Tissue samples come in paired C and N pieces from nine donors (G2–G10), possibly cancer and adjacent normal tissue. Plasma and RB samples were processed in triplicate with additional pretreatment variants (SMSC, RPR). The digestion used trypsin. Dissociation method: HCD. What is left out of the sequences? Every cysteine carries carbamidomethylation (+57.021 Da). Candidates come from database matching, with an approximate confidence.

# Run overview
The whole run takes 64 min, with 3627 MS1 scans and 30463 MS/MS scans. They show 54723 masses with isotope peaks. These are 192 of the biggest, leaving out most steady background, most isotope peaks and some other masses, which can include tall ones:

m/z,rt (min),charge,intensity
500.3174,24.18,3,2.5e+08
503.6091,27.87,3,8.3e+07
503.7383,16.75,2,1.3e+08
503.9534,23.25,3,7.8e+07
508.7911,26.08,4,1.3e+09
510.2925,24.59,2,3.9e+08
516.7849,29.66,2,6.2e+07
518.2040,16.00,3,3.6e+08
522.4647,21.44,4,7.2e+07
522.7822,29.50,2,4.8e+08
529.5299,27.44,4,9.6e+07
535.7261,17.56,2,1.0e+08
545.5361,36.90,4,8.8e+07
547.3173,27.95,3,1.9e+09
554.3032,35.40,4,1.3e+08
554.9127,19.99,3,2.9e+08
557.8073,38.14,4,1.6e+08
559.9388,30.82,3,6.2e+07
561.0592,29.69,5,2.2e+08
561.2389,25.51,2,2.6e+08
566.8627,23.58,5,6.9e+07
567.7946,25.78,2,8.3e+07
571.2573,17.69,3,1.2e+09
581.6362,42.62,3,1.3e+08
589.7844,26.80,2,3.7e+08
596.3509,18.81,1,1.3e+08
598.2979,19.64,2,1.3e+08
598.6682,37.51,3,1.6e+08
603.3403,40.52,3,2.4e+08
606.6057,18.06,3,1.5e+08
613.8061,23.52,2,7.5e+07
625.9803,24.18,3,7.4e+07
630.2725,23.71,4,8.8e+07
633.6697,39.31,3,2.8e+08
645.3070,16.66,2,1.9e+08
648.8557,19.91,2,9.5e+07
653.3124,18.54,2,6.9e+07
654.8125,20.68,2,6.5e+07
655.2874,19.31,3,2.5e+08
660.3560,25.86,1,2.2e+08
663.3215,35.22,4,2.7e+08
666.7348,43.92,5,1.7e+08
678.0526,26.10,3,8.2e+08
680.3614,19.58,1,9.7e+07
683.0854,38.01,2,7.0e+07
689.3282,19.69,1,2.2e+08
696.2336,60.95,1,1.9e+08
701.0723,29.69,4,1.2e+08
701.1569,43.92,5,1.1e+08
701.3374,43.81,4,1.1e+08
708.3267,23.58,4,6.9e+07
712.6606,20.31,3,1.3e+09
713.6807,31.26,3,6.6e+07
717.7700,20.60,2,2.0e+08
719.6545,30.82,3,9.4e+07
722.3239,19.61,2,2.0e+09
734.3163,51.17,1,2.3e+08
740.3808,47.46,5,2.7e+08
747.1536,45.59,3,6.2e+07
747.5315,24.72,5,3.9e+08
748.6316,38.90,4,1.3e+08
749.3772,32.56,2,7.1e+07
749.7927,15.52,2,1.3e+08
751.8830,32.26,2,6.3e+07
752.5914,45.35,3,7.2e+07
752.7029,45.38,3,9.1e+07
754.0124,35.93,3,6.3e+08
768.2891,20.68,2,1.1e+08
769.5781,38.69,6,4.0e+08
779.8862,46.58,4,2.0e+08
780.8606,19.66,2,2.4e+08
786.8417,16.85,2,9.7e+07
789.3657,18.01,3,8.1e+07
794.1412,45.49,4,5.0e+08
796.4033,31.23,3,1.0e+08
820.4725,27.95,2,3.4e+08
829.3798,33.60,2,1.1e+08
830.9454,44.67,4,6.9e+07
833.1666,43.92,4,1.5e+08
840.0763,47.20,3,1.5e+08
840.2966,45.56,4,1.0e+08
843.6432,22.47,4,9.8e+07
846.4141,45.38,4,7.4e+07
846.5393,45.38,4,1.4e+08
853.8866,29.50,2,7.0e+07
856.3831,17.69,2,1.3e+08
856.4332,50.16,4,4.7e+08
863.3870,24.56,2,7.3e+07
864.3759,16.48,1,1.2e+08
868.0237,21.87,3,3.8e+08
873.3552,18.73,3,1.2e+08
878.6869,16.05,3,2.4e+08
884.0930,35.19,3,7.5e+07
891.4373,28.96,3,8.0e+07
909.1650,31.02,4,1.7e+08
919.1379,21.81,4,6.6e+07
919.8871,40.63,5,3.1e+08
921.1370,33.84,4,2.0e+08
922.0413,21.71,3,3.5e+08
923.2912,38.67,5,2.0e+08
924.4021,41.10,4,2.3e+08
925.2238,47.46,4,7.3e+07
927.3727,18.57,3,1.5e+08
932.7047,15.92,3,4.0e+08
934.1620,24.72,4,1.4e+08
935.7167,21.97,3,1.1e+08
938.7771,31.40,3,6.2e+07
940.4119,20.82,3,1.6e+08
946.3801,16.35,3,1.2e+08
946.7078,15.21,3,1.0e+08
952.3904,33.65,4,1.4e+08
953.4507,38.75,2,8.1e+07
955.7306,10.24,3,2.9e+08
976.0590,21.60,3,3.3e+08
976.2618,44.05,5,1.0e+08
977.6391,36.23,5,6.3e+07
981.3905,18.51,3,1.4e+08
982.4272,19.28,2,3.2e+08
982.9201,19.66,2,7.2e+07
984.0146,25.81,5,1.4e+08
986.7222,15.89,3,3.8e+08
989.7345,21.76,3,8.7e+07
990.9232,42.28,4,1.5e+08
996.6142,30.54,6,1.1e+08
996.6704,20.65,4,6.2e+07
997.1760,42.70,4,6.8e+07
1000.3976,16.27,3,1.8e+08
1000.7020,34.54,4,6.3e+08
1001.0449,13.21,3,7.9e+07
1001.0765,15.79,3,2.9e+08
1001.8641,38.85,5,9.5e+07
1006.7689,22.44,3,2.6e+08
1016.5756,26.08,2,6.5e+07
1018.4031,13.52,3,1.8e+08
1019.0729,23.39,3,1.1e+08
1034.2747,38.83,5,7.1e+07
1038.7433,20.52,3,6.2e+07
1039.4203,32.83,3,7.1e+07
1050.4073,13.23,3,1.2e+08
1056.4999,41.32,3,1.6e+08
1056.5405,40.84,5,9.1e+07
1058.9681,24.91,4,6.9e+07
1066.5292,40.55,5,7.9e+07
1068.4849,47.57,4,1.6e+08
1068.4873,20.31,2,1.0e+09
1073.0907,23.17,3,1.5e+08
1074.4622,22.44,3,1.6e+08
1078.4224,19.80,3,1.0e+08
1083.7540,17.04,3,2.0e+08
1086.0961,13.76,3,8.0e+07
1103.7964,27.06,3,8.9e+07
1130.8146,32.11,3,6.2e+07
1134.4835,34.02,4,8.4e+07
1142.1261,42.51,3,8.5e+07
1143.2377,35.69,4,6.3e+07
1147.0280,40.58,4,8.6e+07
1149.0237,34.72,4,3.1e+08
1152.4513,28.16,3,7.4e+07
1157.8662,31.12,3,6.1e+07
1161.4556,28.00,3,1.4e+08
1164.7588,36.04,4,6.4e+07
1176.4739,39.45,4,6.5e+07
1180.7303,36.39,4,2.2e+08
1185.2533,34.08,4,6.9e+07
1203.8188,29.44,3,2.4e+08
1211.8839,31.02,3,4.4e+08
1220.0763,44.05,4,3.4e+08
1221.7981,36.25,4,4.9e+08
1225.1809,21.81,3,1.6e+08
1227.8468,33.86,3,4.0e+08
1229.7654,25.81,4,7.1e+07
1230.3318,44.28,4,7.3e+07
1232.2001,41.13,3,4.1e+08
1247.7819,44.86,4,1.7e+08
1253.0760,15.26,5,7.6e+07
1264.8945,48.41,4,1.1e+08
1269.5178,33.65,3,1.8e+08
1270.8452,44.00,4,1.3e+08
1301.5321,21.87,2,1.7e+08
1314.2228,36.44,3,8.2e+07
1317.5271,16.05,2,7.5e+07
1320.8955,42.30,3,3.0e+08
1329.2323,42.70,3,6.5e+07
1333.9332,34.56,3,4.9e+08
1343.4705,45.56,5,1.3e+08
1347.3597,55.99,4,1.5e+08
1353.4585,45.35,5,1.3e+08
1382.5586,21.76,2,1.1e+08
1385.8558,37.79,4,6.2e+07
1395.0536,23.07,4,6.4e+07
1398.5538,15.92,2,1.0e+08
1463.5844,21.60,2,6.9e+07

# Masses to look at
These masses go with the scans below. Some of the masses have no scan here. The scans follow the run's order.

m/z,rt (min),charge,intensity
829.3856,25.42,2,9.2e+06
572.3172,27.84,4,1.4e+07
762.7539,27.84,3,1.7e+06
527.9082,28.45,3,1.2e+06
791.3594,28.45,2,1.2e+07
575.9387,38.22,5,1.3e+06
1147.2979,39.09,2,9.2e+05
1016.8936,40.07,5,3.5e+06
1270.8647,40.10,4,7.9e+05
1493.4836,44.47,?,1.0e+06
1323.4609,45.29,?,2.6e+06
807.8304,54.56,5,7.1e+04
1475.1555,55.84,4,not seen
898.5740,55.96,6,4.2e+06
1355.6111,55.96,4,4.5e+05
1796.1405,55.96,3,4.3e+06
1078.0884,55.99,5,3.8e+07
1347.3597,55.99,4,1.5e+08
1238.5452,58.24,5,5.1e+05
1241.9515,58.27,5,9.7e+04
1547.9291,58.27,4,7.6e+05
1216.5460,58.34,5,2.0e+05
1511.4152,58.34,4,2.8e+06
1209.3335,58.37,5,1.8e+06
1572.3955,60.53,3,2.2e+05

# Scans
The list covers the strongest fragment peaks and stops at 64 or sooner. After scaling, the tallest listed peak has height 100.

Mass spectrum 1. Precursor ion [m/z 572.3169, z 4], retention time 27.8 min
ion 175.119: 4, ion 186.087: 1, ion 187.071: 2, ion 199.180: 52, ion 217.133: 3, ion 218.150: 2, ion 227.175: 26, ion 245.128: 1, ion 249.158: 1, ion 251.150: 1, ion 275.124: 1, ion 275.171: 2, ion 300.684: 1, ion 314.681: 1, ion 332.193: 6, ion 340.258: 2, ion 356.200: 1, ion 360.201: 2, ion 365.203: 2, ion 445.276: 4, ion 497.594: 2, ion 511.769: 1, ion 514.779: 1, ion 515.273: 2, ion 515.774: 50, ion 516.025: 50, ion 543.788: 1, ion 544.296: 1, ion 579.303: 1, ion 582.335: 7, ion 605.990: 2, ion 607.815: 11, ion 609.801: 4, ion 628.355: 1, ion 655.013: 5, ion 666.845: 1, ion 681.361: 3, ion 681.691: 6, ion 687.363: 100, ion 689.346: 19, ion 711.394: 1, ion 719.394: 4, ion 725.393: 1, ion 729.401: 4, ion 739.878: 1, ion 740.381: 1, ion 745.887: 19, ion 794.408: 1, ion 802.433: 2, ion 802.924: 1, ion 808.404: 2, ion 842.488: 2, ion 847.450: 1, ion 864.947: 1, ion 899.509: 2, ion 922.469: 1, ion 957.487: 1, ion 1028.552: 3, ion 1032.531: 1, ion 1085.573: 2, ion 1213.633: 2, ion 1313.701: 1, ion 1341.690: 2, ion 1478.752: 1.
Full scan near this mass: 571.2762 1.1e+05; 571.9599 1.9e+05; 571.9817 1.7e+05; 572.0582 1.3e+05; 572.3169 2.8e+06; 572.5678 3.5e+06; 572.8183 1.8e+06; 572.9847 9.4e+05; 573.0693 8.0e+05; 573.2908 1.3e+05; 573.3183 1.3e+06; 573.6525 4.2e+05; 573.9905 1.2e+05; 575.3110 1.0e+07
Fragment ions:
186.087,internal-GQ
187.071,internal-GE
199.180,a2+
217.133,internal-PF-CO
218.150,y2+
227.175,b2+
245.128,internal-PF
251.150,internal-HL
275.124,internal-HH
275.171,y3+
332.193,y4+
360.201,y7++
445.276,y5+
515.273,internal-PFNR
515.774,y19++++
516.025,y19++++ isotope
582.335,y6+
605.990,y17+++
609.801,y12++
628.355,internal-PFNRL
655.013,y18+++
687.363,y19+++
711.394,b13-H2O++
719.394,y7+
729.401,internal-PFNRLT
847.450,y8+
1032.531,y10+
Ranked matches: {"IIPFNRLTIGEGQQHHLGGAK": 0.99}

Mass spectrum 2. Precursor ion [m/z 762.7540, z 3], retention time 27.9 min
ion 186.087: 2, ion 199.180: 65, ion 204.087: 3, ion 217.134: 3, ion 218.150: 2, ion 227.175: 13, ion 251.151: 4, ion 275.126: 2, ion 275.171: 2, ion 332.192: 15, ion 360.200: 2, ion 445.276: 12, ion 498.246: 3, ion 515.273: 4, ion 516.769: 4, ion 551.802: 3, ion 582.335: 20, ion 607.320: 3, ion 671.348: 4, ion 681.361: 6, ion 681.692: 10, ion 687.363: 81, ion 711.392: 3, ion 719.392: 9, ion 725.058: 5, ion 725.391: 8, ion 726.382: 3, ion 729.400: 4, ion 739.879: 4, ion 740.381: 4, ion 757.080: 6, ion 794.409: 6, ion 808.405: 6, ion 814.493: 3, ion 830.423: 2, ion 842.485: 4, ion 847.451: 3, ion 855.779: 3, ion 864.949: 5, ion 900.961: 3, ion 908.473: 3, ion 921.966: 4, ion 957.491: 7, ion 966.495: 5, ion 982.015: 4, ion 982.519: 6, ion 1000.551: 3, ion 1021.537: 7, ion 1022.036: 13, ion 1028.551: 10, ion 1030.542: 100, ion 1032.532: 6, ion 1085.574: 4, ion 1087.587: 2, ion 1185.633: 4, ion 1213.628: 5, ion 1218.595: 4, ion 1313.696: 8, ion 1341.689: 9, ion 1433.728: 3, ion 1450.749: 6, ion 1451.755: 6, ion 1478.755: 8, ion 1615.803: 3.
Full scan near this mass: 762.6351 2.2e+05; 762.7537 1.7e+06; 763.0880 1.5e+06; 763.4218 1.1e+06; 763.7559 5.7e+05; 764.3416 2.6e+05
Same neutral mass as scan 1, in a different charge state and at about the same time. The peaks in common include scan 1's y4+, y5+, y6+, y7+, y7++, y8+, y10+ and y19+++.
Fragment ions:
186.087,internal-GQ
199.180,a2+
218.150,y2+
227.175,b2+
251.151,internal-HL
275.126,internal-HH
275.171,y3+
332.192,y4+
360.200,y7++
445.276,y5+
515.273,internal-PFNR
516.769,y10++
582.335,y6+
687.363,y19+++
711.392,b13-H2O++
719.392,y7+
725.058,y20+++
725.391,y20+++ isotope
729.400,internal-PFNRLT
757.080,precursor-NH3+++
830.423,y8-NH3+
847.451,y8+
908.473,y17++
982.015,y18++
982.519,y18++ isotope
1021.537,y19-H2O++
1022.036,y19-NH3++
1030.542,y19++
1032.532,y10+
1218.595,y12+
Ranked matches: {"IIPFNRLTIGEGQQHHLGGAK": 0.99}

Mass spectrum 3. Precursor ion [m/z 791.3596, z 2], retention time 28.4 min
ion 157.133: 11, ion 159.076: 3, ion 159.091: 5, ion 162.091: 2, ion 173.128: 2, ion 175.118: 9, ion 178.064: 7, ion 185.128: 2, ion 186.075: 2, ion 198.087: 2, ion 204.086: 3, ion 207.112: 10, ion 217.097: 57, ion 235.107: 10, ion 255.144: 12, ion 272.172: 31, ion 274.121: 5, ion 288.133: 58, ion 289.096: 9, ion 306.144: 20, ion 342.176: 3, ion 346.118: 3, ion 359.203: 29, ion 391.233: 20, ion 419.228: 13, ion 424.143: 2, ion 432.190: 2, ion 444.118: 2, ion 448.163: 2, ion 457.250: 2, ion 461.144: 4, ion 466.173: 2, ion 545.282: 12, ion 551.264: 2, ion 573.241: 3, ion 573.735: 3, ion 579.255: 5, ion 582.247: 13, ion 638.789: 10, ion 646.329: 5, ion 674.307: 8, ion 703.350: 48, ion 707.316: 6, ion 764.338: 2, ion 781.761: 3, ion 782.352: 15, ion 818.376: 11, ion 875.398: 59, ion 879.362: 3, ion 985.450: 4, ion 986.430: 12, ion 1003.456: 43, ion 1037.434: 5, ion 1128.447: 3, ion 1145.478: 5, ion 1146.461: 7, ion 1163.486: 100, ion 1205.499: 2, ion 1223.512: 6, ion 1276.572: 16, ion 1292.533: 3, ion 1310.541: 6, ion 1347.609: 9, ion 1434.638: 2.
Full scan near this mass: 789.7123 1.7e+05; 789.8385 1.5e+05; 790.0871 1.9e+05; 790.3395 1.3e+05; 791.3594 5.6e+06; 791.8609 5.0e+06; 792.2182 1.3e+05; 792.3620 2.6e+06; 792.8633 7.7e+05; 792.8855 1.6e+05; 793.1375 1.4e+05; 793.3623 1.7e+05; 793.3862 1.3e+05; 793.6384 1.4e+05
Fragment ions:
157.133,internal-AI-CO
159.076,internal-SA
159.091,Imm-W
175.118,y1+
185.128,internal-AI
207.112,a2+
217.097,b2-H2O+
235.107,b2+
255.144,y2-NH3+
272.172,y2+
274.121,internal-IC
288.133,b3-H2O+
289.096,internal-CQ
306.144,b3+
342.176,y3-NH3+
346.118,internal-CQG
359.203,y3+
391.233,a4+
419.228,b4+
432.190,internal-SAIC
461.144,internal-CQGD
545.282,y4+
551.264,a5+
573.241,y10-H2O++
573.735,y10-NH3++
579.255,b5+
582.247,y10++
638.789,y11++
646.329,y5+
674.307,y12++
703.350,y6+
707.316,b6+
764.338,b7+
782.352,precursor-H2O++
818.376,y7+
875.398,y8+
879.362,b8+
985.450,y9-H2O+
986.430,y9-NH3+
1003.456,y9+
1037.434,b10+
1145.478,y10-H2O+
1146.461,y10-NH3+
1163.486,y10+
1205.499,b11-H2O+
1223.512,b11+
1276.572,y11+
1292.533,b12-H2O+
1310.541,b12+
1347.609,y12+
1434.638,y13+
Ranked matches: {"FSAICQGDGTWSPR": 0.99}

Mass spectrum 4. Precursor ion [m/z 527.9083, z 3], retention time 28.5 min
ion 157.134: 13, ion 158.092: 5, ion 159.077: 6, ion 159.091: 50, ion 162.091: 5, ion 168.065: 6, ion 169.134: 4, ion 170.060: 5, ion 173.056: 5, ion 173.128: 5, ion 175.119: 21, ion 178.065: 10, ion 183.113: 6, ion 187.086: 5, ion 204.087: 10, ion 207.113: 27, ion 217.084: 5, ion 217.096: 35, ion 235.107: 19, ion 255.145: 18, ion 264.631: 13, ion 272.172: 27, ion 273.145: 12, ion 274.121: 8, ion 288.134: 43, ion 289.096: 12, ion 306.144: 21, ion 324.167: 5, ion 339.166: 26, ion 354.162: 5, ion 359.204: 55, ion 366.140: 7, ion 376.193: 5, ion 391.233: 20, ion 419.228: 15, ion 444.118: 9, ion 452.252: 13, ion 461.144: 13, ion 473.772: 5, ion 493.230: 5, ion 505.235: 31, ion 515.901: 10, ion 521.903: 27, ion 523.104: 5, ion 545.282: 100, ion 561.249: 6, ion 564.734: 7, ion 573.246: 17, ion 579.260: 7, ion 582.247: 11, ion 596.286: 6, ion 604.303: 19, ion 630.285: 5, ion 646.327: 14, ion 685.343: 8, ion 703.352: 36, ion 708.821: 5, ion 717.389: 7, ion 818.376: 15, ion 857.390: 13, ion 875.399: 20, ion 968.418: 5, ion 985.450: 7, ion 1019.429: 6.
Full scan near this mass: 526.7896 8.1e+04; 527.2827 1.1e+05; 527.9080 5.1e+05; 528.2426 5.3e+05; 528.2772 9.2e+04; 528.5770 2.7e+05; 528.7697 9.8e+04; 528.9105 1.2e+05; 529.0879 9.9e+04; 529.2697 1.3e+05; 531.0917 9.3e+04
The same neutral mass as scan 3, at another charge and at about the same time. Recurring here: scan 3's y2+, y3+, y4+, y5+, y6+, y7+, y8+ and y10++.
Fragment ions:
158.092,y1-NH3+
159.077,internal-SA
159.091,Imm-W
173.056,internal-GD
175.119,y1+
207.113,a2+
217.096,b2-H2O+
235.107,b2+
255.145,y2-NH3+
264.631,y4-NH3++
272.172,y2+
273.145,y4++
274.121,internal-IC
288.134,b3-H2O+
289.096,internal-CQ
306.144,b3+
359.204,y3+
391.233,a4+
419.228,b4+
461.144,internal-CQGD
493.230,y9-H2O++
521.903,precursor-H2O+++
545.282,y4+
561.249,b5-H2O+
573.246,y10-H2O++
579.260,b5+
582.247,y10++
646.327,y5+
685.343,y6-H2O+
703.352,y6+
708.821,y13-H2O++
818.376,y7+
857.390,y8-H2O+
875.399,y8+
985.450,y9-H2O+
1019.429,b10-H2O+
Ranked matches: {"FSAICQGDGTWSPR": 0.99}

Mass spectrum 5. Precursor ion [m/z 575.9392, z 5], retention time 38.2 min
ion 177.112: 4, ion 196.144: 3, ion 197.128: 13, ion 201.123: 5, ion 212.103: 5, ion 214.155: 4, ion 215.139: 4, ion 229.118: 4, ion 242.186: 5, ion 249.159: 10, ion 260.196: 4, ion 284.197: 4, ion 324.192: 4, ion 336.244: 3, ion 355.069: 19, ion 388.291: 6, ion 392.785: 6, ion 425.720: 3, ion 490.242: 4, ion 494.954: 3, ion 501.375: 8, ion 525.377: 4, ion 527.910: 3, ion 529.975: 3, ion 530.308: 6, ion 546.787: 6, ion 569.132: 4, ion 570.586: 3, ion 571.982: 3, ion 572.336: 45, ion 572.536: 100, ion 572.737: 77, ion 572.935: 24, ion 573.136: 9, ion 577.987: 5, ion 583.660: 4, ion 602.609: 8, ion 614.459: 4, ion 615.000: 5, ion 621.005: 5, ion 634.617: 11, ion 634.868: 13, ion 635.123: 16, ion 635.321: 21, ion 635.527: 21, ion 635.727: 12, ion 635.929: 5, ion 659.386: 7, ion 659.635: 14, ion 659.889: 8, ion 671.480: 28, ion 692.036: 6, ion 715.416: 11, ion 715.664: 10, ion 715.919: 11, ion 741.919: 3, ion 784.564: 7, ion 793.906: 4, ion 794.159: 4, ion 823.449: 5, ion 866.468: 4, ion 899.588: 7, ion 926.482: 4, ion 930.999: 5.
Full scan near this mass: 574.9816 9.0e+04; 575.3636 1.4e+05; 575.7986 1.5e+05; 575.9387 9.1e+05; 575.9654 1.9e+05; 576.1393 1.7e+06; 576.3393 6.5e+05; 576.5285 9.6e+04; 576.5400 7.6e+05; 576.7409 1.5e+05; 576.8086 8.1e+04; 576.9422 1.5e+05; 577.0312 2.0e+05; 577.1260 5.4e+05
Fragment ions:
214.155,a2+
242.186,y2-H2O+
260.196,y2+
284.197,internal-IGL
324.192,b3-NH3+
336.244,y6++
388.291,y3+
392.785,y7++
501.375,y4+
529.975,y14+++
572.336,precursor-H2O^5
572.536,precursor-NH3^5
572.737,precursor-NH3^5 isotope
572.935,precursor-NH3^5 2nd isotope
573.136,precursor-NH3^5 3rd isotope
614.459,y5+
671.480,y6+
741.919,b13-NH3++
784.564,y7+
823.449,b7-NH3+
866.468,b15-H2O++
899.588,y8+
930.999,b16-NH3++
Ranked matches: {"QLVEIEKVVLHPNYSQVDIGLIKLK": 0.90}

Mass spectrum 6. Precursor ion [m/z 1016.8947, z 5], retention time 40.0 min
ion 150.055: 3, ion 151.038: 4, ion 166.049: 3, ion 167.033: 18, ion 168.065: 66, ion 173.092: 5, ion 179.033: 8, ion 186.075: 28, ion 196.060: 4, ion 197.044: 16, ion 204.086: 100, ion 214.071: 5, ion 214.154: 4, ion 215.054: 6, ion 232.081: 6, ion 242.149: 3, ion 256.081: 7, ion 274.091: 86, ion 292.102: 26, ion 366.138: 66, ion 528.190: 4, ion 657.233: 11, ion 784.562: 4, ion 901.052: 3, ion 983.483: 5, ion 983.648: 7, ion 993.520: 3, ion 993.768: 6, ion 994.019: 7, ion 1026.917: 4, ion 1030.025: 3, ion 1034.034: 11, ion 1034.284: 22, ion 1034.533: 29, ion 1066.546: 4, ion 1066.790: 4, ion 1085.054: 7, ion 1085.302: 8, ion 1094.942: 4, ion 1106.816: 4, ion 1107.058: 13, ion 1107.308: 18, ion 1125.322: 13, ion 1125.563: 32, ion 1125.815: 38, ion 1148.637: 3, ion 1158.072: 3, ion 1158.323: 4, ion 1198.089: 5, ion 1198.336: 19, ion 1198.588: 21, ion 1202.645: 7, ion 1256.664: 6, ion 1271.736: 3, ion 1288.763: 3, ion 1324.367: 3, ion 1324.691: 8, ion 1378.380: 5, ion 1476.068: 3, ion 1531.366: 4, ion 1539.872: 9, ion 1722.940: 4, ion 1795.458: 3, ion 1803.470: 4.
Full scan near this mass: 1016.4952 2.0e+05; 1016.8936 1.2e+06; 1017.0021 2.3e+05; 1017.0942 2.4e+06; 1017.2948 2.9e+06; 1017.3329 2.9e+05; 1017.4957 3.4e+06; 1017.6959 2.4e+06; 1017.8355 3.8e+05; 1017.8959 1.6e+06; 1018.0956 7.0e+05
Fragment ions: none made
Ranked matches: unknown

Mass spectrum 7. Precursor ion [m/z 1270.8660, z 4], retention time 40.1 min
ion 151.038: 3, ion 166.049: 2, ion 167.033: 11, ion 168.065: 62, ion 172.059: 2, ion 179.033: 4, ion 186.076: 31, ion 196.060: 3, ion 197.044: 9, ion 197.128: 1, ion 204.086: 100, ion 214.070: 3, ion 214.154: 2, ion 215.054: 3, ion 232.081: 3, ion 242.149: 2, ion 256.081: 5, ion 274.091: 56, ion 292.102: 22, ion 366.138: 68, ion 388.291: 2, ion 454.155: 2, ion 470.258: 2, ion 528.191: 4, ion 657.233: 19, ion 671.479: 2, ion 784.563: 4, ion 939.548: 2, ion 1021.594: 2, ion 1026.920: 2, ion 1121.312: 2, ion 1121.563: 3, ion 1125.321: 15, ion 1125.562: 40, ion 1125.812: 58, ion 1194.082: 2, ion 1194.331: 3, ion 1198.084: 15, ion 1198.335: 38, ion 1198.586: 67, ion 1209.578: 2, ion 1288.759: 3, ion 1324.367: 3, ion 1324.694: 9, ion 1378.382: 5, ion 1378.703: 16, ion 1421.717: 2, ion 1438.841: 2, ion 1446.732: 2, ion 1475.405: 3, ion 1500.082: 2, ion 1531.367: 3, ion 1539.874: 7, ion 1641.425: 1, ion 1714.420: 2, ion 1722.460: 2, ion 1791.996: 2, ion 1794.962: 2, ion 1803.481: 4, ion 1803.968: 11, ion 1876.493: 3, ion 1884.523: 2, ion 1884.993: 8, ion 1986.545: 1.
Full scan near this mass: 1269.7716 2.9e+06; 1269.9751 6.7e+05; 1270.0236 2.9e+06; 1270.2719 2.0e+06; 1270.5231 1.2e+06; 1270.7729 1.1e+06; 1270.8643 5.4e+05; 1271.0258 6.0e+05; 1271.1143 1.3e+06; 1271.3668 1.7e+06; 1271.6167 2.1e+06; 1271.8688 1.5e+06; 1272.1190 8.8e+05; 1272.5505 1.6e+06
Fragment ions:
168.065,oxonium HexNAc-2H2O
186.076,oxonium HexNAc-H2O
204.086,oxonium HexNAc
214.154,a2+
242.149,b2+
274.091,oxonium NeuAc-H2O
292.102,oxonium NeuAc
366.138,oxonium HexHexNAc
388.291,y3+
470.258,b4+
528.191,oxonium Hex2HexNAc
657.233,oxonium HexHexNAcNeuAc
671.479,y6+
784.563,y7+
939.548,b8+
1021.594,b9-NH3+
1026.920,Y1+++
1288.759,b11+
1539.874,Y1++
1641.425,Y2++
Ranked matches: {"QLVEIEKVVLHPN(+2204.77)YSQVDIGLIKLK": 0.90}

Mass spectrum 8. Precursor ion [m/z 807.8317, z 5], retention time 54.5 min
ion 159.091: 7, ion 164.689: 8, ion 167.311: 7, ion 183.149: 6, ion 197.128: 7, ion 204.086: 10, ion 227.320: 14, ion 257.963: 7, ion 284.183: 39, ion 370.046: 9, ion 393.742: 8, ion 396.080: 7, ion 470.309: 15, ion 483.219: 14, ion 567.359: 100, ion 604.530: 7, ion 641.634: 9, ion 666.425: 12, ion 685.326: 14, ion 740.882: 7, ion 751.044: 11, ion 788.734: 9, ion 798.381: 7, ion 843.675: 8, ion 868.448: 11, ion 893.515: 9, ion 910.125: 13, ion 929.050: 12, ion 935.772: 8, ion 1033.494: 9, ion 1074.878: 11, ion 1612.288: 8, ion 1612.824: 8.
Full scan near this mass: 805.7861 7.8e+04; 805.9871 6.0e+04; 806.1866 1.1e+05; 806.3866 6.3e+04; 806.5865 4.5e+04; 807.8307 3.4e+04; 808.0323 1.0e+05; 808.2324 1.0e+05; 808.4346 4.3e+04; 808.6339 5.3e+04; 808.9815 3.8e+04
Fragment ions:
159.091,Imm-W
197.128,internal-VP
284.183,y5++
470.309,y4+
567.359,y5+
666.425,y6+
893.515,y15++
1033.494,b18++
1074.878,b28+++
Ranked matches: {"WEDPGKQLYNVEATSYALLALLQLKDFDFVPPVVR": 0.60}

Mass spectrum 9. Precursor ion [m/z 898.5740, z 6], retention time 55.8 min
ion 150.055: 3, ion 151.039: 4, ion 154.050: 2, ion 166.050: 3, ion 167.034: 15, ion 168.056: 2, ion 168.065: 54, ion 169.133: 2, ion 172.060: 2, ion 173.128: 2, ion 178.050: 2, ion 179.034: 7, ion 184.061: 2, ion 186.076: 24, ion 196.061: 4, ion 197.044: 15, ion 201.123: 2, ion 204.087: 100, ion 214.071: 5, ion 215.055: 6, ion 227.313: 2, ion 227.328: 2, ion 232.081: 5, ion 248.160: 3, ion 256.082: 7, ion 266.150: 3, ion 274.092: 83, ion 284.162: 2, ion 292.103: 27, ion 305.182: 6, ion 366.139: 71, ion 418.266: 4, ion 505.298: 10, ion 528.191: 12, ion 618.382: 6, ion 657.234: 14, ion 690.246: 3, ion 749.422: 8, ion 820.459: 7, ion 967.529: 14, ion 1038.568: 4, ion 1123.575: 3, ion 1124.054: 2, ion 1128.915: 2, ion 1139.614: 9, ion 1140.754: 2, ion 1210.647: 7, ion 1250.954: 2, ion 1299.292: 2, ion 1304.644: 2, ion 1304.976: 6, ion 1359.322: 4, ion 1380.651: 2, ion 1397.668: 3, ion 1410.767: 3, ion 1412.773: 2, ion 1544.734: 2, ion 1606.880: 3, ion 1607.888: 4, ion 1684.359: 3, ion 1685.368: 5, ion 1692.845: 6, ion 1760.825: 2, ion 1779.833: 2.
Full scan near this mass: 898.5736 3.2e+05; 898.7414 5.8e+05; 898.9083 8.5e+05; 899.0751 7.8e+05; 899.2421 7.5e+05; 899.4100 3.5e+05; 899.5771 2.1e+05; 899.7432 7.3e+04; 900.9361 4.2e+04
Fragment ions:
168.065,oxonium HexNAc-2H2O
186.076,oxonium HexNAc-H2O
201.123,y4-NH3++
204.087,oxonium HexNAc
248.160,y2+
266.150,internal-SPV-H2O
274.092,oxonium NeuAc-H2O
284.162,internal-SPV
292.103,oxonium NeuAc
305.182,y3+
366.139,oxonium HexHexNAc
418.266,y4+
505.298,y5+
528.191,oxonium Hex2HexNAc
618.382,y6+
657.234,oxonium HexHexNAcNeuAc
749.422,y7+
820.459,y8+
967.529,y9+
1038.568,y10+
1128.915,Y1+++
1139.614,y11+
1210.647,y12+
1304.644,Y4+++
1304.976,Y4+++ isotope
1410.767,y14+
1606.880,y16+
1607.888,y16+ isotope
Ranked matches: {"QLAHQSN(+2204.77)STNIFFSPVSIATAFAMLSLGTK": 0.90}

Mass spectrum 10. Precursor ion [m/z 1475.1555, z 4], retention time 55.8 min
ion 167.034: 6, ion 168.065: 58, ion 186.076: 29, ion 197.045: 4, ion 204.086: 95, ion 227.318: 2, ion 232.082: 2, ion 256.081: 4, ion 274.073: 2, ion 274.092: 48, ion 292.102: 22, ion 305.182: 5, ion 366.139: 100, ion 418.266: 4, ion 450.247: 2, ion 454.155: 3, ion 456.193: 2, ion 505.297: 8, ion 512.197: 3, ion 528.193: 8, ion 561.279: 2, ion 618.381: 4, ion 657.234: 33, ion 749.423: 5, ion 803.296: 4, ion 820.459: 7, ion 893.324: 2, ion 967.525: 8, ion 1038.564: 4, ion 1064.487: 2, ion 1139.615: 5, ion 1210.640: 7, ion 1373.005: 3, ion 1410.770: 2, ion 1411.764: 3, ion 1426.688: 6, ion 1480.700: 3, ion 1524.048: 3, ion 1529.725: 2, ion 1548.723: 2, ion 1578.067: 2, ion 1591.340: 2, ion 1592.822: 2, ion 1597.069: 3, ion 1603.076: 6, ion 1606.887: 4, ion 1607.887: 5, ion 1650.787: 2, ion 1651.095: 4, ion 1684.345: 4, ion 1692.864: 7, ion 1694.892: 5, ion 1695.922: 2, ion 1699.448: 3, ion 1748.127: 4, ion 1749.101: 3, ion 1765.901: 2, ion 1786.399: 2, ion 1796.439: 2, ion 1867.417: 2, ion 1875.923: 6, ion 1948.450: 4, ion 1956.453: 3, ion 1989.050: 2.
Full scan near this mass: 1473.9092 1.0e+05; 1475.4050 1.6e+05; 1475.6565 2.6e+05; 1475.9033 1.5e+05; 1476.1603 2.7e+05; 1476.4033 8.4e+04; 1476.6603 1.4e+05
Fragment ions:
168.065,oxonium HexNAc-2H2O
186.076,oxonium HexNAc-H2O
204.086,oxonium HexNAc
274.092,oxonium NeuAc-H2O
292.102,oxonium NeuAc
305.182,y3+
366.139,oxonium HexHexNAc
418.266,y4+
450.247,b4+
505.297,y5+
512.197,oxonium HexHexNAcFuc
528.193,oxonium Hex2HexNAc
561.279,b5-NH3+
618.381,y6+
657.234,oxonium HexHexNAcNeuAc
749.423,y7+
820.459,y8+
967.525,y9+
1038.564,y10+
1139.615,y11+
1210.640,y12+
1410.770,y14+
1411.764,y14+ isotope
1606.887,y16+
1607.887,y16+ isotope
1692.864,Y1++
1765.901,Y1+Fuc++
1867.417,Y2+Fuc++
1956.453,Y4++
Ranked matches: {"QLAHQSN(+2715.96)STNIFFSPVSIATAFAMLSLGTK": 0.90}

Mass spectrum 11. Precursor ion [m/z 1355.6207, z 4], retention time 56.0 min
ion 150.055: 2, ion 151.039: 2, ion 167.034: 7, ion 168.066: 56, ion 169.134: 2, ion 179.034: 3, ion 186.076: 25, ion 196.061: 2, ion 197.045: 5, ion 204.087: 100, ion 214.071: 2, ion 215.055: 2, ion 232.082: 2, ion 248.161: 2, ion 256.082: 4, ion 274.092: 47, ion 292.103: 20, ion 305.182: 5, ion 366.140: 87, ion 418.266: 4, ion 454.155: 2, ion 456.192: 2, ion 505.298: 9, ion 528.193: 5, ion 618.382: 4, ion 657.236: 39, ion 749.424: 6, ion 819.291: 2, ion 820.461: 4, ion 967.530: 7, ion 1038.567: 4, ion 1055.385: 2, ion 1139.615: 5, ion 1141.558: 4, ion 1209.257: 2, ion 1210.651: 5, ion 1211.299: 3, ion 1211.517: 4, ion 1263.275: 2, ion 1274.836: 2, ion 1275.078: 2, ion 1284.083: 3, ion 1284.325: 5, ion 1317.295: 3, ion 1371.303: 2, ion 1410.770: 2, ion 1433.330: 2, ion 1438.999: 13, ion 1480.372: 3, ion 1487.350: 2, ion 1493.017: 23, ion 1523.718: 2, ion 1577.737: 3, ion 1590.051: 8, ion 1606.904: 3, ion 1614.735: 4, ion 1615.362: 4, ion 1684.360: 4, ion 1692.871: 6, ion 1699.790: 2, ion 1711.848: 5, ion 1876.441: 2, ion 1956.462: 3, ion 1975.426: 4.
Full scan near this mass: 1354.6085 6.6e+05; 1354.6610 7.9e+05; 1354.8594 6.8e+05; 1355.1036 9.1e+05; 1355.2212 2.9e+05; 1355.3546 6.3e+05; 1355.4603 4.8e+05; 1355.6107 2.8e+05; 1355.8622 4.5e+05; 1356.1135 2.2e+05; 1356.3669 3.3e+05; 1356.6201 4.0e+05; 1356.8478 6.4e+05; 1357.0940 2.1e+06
Fragment ions:
168.066,oxonium HexNAc-2H2O
186.076,oxonium HexNAc-H2O
204.087,oxonium HexNAc
248.161,y2+
274.092,oxonium NeuAc-H2O
292.103,oxonium NeuAc
305.182,y3+
366.140,oxonium HexHexNAc
418.266,y4+
505.298,y5+
528.193,oxonium Hex2HexNAc
618.382,y6+
657.236,oxonium HexHexNAcNeuAc
749.424,y7+
820.461,y8+
967.530,y9+
1038.567,y10+
1139.615,y11+
1210.651,y12+
1410.770,y14+
1692.871,Y1++
1956.462,Y4++
Ranked matches: {"QLAHQSNSTNIFFSPVSIATAFAMLSLGTK carrying about 2238 Da of N-glycan of unsettled composition": 0.90}

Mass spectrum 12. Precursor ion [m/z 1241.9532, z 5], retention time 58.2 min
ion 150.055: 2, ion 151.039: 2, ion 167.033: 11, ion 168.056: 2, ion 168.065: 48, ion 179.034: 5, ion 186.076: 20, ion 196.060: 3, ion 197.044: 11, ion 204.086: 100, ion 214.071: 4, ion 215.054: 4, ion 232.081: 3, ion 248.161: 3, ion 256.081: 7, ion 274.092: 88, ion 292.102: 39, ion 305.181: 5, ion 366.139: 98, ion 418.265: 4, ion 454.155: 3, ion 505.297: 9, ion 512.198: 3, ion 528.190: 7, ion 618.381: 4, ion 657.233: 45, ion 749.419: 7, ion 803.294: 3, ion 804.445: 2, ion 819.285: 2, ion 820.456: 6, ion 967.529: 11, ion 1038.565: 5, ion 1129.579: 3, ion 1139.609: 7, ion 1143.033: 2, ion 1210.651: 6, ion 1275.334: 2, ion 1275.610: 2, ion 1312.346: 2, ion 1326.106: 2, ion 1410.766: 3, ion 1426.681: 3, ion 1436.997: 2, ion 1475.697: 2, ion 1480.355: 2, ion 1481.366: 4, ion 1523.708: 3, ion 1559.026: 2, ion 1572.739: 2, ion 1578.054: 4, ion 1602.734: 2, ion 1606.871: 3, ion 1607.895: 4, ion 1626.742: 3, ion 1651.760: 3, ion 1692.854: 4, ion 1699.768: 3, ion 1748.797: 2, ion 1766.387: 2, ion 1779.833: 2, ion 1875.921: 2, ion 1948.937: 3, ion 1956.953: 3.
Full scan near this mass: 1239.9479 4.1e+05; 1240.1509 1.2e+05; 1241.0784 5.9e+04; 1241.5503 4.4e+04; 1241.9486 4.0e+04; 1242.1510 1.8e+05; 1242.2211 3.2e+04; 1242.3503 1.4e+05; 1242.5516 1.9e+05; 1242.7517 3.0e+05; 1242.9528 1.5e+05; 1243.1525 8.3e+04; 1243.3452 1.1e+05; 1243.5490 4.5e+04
Fragment ions: none made
Ranked matches: not identified

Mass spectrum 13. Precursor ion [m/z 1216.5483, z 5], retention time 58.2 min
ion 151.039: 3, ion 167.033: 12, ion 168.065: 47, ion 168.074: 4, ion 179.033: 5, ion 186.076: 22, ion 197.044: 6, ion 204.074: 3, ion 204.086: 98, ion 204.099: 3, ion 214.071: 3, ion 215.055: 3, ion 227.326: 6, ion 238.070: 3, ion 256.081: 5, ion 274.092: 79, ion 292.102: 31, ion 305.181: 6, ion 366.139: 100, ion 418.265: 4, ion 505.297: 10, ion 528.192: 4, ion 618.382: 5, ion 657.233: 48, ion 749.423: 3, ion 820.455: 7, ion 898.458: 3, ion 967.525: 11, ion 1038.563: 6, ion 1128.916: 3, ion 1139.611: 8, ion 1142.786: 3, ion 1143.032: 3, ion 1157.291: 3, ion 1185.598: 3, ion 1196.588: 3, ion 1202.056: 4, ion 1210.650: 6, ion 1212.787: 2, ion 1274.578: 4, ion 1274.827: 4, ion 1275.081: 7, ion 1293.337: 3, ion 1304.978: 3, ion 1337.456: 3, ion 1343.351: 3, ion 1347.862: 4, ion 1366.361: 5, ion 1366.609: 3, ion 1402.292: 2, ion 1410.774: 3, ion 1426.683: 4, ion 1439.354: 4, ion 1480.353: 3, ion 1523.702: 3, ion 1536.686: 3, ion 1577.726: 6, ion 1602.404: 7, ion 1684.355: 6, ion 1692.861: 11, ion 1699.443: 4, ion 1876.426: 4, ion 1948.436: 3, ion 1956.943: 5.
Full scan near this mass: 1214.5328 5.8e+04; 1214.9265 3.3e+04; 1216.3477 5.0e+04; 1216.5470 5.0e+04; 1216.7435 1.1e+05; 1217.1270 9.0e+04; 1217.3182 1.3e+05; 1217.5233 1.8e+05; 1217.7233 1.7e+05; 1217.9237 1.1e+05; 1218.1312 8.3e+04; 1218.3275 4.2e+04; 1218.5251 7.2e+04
Fragment ions:
168.065,oxonium HexNAc-2H2O
186.076,oxonium HexNAc-H2O
204.086,oxonium HexNAc
274.092,oxonium NeuAc-H2O
292.102,oxonium NeuAc
305.181,y3+
366.139,oxonium HexHexNAc
418.265,y4+
505.297,y5+
528.192,oxonium Hex2HexNAc
618.382,y6+
657.233,oxonium HexHexNAcNeuAc
749.423,y7+
820.455,y8+
967.525,y9+
1038.563,y10+
1128.916,Y1+++
1139.611,y11+
1196.588,Y2+++
1210.650,y12+
1410.774,y14+
1692.861,Y1++
Ranked matches: {"QLAHQSNSTNIFFSPVSIATAFAMLSLGTK with an N-glycan of about 2895 Da, composition not settled, taking the precursor as the M+2 isotope peak": 0.90}

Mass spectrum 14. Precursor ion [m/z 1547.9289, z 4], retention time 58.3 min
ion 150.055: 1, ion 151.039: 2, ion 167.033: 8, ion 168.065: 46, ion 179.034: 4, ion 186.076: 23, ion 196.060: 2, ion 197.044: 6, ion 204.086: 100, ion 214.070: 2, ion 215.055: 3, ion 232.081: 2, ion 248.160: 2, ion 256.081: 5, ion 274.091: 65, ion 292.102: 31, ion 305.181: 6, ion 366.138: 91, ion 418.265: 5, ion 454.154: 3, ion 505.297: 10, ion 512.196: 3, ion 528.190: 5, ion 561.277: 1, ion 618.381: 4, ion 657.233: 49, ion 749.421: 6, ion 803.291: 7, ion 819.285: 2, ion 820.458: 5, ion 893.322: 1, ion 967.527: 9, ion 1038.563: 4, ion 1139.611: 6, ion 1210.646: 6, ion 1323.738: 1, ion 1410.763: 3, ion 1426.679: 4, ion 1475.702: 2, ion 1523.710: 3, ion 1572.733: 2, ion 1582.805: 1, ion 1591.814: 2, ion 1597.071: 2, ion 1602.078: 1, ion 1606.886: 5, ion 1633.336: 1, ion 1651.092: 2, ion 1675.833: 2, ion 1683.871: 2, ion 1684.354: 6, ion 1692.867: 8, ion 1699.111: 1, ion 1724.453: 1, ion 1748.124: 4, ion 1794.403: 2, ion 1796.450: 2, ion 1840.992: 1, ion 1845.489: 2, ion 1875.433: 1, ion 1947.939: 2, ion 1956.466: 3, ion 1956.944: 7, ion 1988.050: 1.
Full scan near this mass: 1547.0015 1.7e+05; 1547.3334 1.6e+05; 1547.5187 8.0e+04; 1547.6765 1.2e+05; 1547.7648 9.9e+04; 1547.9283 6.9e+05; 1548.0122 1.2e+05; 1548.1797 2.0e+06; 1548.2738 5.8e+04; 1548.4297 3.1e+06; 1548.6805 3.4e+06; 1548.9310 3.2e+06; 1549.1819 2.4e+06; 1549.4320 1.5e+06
Fragment ions:
168.065,oxonium HexNAc-2H2O
186.076,oxonium HexNAc-H2O
204.086,oxonium HexNAc
248.160,y2+
274.091,oxonium NeuAc-H2O
292.102,oxonium NeuAc
305.181,y3+
366.138,oxonium HexHexNAc
418.265,y4+
505.297,y5+
512.196,oxonium HexHexNAcFuc
528.190,oxonium Hex2HexNAc
561.277,b5-NH3+
618.381,y6+
657.233,oxonium HexHexNAcNeuAc
749.421,y7+
820.458,y8+
967.527,y9+
1038.563,y10+
1139.611,y11+
1210.646,y12+
1323.738,y13+
1410.763,y14+
1606.886,y16+
1692.867,Y1++
1794.403,Y2++
1840.992,y18+
1875.433,Y3++
1956.466,Y4++
1988.050,y19+
Ranked matches: {"QLAHQSN(+3007.06)STNIFFSPVSIATAFAMLSLGTK": 0.90}

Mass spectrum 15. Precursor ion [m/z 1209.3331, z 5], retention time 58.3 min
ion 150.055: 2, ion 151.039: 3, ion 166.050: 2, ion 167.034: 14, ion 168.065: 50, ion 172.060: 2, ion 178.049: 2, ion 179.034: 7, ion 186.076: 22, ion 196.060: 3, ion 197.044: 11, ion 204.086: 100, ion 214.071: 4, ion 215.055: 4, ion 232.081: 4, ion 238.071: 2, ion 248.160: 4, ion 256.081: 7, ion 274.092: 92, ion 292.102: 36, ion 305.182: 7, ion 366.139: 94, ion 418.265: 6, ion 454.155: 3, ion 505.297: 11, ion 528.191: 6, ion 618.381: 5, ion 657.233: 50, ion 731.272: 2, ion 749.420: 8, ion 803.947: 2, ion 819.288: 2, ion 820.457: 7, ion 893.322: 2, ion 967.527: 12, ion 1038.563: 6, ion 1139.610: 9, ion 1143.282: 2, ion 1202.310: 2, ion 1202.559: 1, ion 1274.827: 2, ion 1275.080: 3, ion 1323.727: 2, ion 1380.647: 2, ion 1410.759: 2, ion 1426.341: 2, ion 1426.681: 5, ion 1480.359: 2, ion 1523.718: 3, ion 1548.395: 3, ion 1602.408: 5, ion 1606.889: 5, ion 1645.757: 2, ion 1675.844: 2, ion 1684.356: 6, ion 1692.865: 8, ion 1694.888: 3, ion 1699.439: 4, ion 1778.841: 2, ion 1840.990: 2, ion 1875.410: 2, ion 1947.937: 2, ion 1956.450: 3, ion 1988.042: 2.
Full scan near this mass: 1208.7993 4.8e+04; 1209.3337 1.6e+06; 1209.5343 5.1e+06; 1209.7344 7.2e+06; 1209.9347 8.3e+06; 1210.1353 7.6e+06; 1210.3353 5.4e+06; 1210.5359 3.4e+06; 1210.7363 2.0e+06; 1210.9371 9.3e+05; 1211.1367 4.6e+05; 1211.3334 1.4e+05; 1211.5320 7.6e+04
Fragment ions:
168.065,oxonium HexNAc-2H2O
186.076,oxonium HexNAc-H2O
204.086,oxonium HexNAc
248.160,y2+
274.092,oxonium NeuAc-H2O
292.102,oxonium NeuAc
305.182,y3+
366.139,oxonium HexHexNAc
418.265,y4+
505.297,y5+
528.191,oxonium Hex2HexNAc
618.381,y6+
657.233,oxonium HexHexNAcNeuAc
749.420,y7+
803.947,y16++
820.457,y8+
967.527,y9+
1038.563,y10+
1139.610,y11+
1323.727,y13+
1410.759,y14+
1606.889,y16+
1692.865,Y1++
1840.990,y18+
1875.410,Y3++
1956.450,Y4++
1988.042,y19+
Ranked matches: {"QLAHQSN(+2861.00)STNIFFSPVSIATAFAMLSLGTK": 0.90}

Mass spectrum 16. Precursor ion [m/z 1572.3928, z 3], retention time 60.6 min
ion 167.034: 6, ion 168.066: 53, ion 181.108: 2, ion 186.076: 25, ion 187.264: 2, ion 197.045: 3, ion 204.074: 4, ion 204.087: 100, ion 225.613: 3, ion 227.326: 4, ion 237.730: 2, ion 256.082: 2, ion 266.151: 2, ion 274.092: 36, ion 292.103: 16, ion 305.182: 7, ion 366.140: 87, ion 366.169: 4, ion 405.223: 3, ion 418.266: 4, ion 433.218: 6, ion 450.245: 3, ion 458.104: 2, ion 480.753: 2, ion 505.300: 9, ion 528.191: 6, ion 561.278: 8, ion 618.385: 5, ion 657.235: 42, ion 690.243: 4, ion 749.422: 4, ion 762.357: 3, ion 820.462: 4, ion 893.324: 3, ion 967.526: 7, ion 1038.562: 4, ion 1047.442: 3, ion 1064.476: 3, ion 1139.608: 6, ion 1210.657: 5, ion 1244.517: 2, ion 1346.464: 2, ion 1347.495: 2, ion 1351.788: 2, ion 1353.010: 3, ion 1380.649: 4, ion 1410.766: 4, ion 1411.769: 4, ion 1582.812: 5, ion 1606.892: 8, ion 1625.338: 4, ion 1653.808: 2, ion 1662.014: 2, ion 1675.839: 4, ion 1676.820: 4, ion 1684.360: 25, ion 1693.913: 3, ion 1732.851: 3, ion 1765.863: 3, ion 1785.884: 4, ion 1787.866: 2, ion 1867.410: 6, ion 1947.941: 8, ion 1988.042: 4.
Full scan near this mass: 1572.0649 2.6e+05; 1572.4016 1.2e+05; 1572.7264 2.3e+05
Fragment ions:
168.066,oxonium HexNAc-2H2O
186.076,oxonium HexNAc-H2O
204.087,oxonium HexNAc
305.182,y3+
366.140,oxonium HexHexNAc
418.266,y4+
433.218,b4-NH3+
450.245,b4+
505.300,y5+
528.191,oxonium Hex2HexNAc
561.278,b5-NH3+
618.385,y6+
749.422,y7+
762.357,b7-NH3+
820.462,y8+
967.526,y9+
1038.562,y10+
1064.476,b10-NH3+
1139.608,y11+
1210.657,y12+
1410.766,y14+
1411.769,y14+ isotope
1606.892,y16+
1693.913,y17+
1765.863,Y1+Fuc++
1867.410,Y2+Fuc++
1988.042,y19+
Ranked matches: {"QLAHQSNSTNIFFSPVSIATAFAMLSLGTK plus an N-glycan near 1534 Da; its composition is open": 0.90}

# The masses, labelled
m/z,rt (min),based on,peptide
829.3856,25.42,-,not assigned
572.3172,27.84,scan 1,IIPFNRLTIGEGQQHHLGGAK
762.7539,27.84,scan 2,IIPFNRLTIGEGQQHHLGGAK
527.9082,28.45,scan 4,FSAICQGDGTWSPR
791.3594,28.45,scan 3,FSAICQGDGTWSPR
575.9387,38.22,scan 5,QLVEIEKVVLHPNYSQVDIGLIKLK
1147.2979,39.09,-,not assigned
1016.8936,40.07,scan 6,not assigned
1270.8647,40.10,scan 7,QLVEIEKVVLHPN(+2204.77)YSQVDIGLIKLK
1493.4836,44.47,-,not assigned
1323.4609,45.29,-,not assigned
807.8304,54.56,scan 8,WEDPGKQLYNVEATSYALLALLQLKDFDFVPPVVR (uncertain)
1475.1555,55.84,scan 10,QLAHQSN(+2715.96)STNIFFSPVSIATAFAMLSLGTK
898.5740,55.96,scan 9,QLAHQSN(+2204.77)STNIFFSPVSIATAFAMLSLGTK
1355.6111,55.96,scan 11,QLAHQSNSTNIFFSPVSIATAFAMLSLGTK carrying about 2238 Da of N-glycan of unsettled composition
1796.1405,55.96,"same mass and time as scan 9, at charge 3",QLAHQSN(+2204.77)STNIFFSPVSIATAFAMLSLGTK
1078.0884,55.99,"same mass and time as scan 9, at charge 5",QLAHQSN(+2204.77)STNIFFSPVSIATAFAMLSLGTK
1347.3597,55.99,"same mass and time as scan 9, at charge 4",QLAHQSN(+2204.77)STNIFFSPVSIATAFAMLSLGTK
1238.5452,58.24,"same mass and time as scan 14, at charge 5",QLAHQSN(+3007.06)STNIFFSPVSIATAFAMLSLGTK
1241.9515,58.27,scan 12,not assigned
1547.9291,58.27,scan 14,QLAHQSN(+3007.06)STNIFFSPVSIATAFAMLSLGTK
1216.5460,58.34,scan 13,"QLAHQSNSTNIFFSPVSIATAFAMLSLGTK, glycosylated (about 2895 Da of glycan, composition uncertain), taking the precursor as the M+2 isotope peak"
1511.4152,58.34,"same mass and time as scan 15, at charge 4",QLAHQSN(+2861.00)STNIFFSPVSIATAFAMLSLGTK
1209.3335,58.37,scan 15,QLAHQSN(+2861.00)STNIFFSPVSIATAFAMLSLGTK
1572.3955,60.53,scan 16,"QLAHQSNSTNIFFSPVSIATAFAMLSLGTK, glycosylated (about 1534 Da of glycan, composition uncertain)"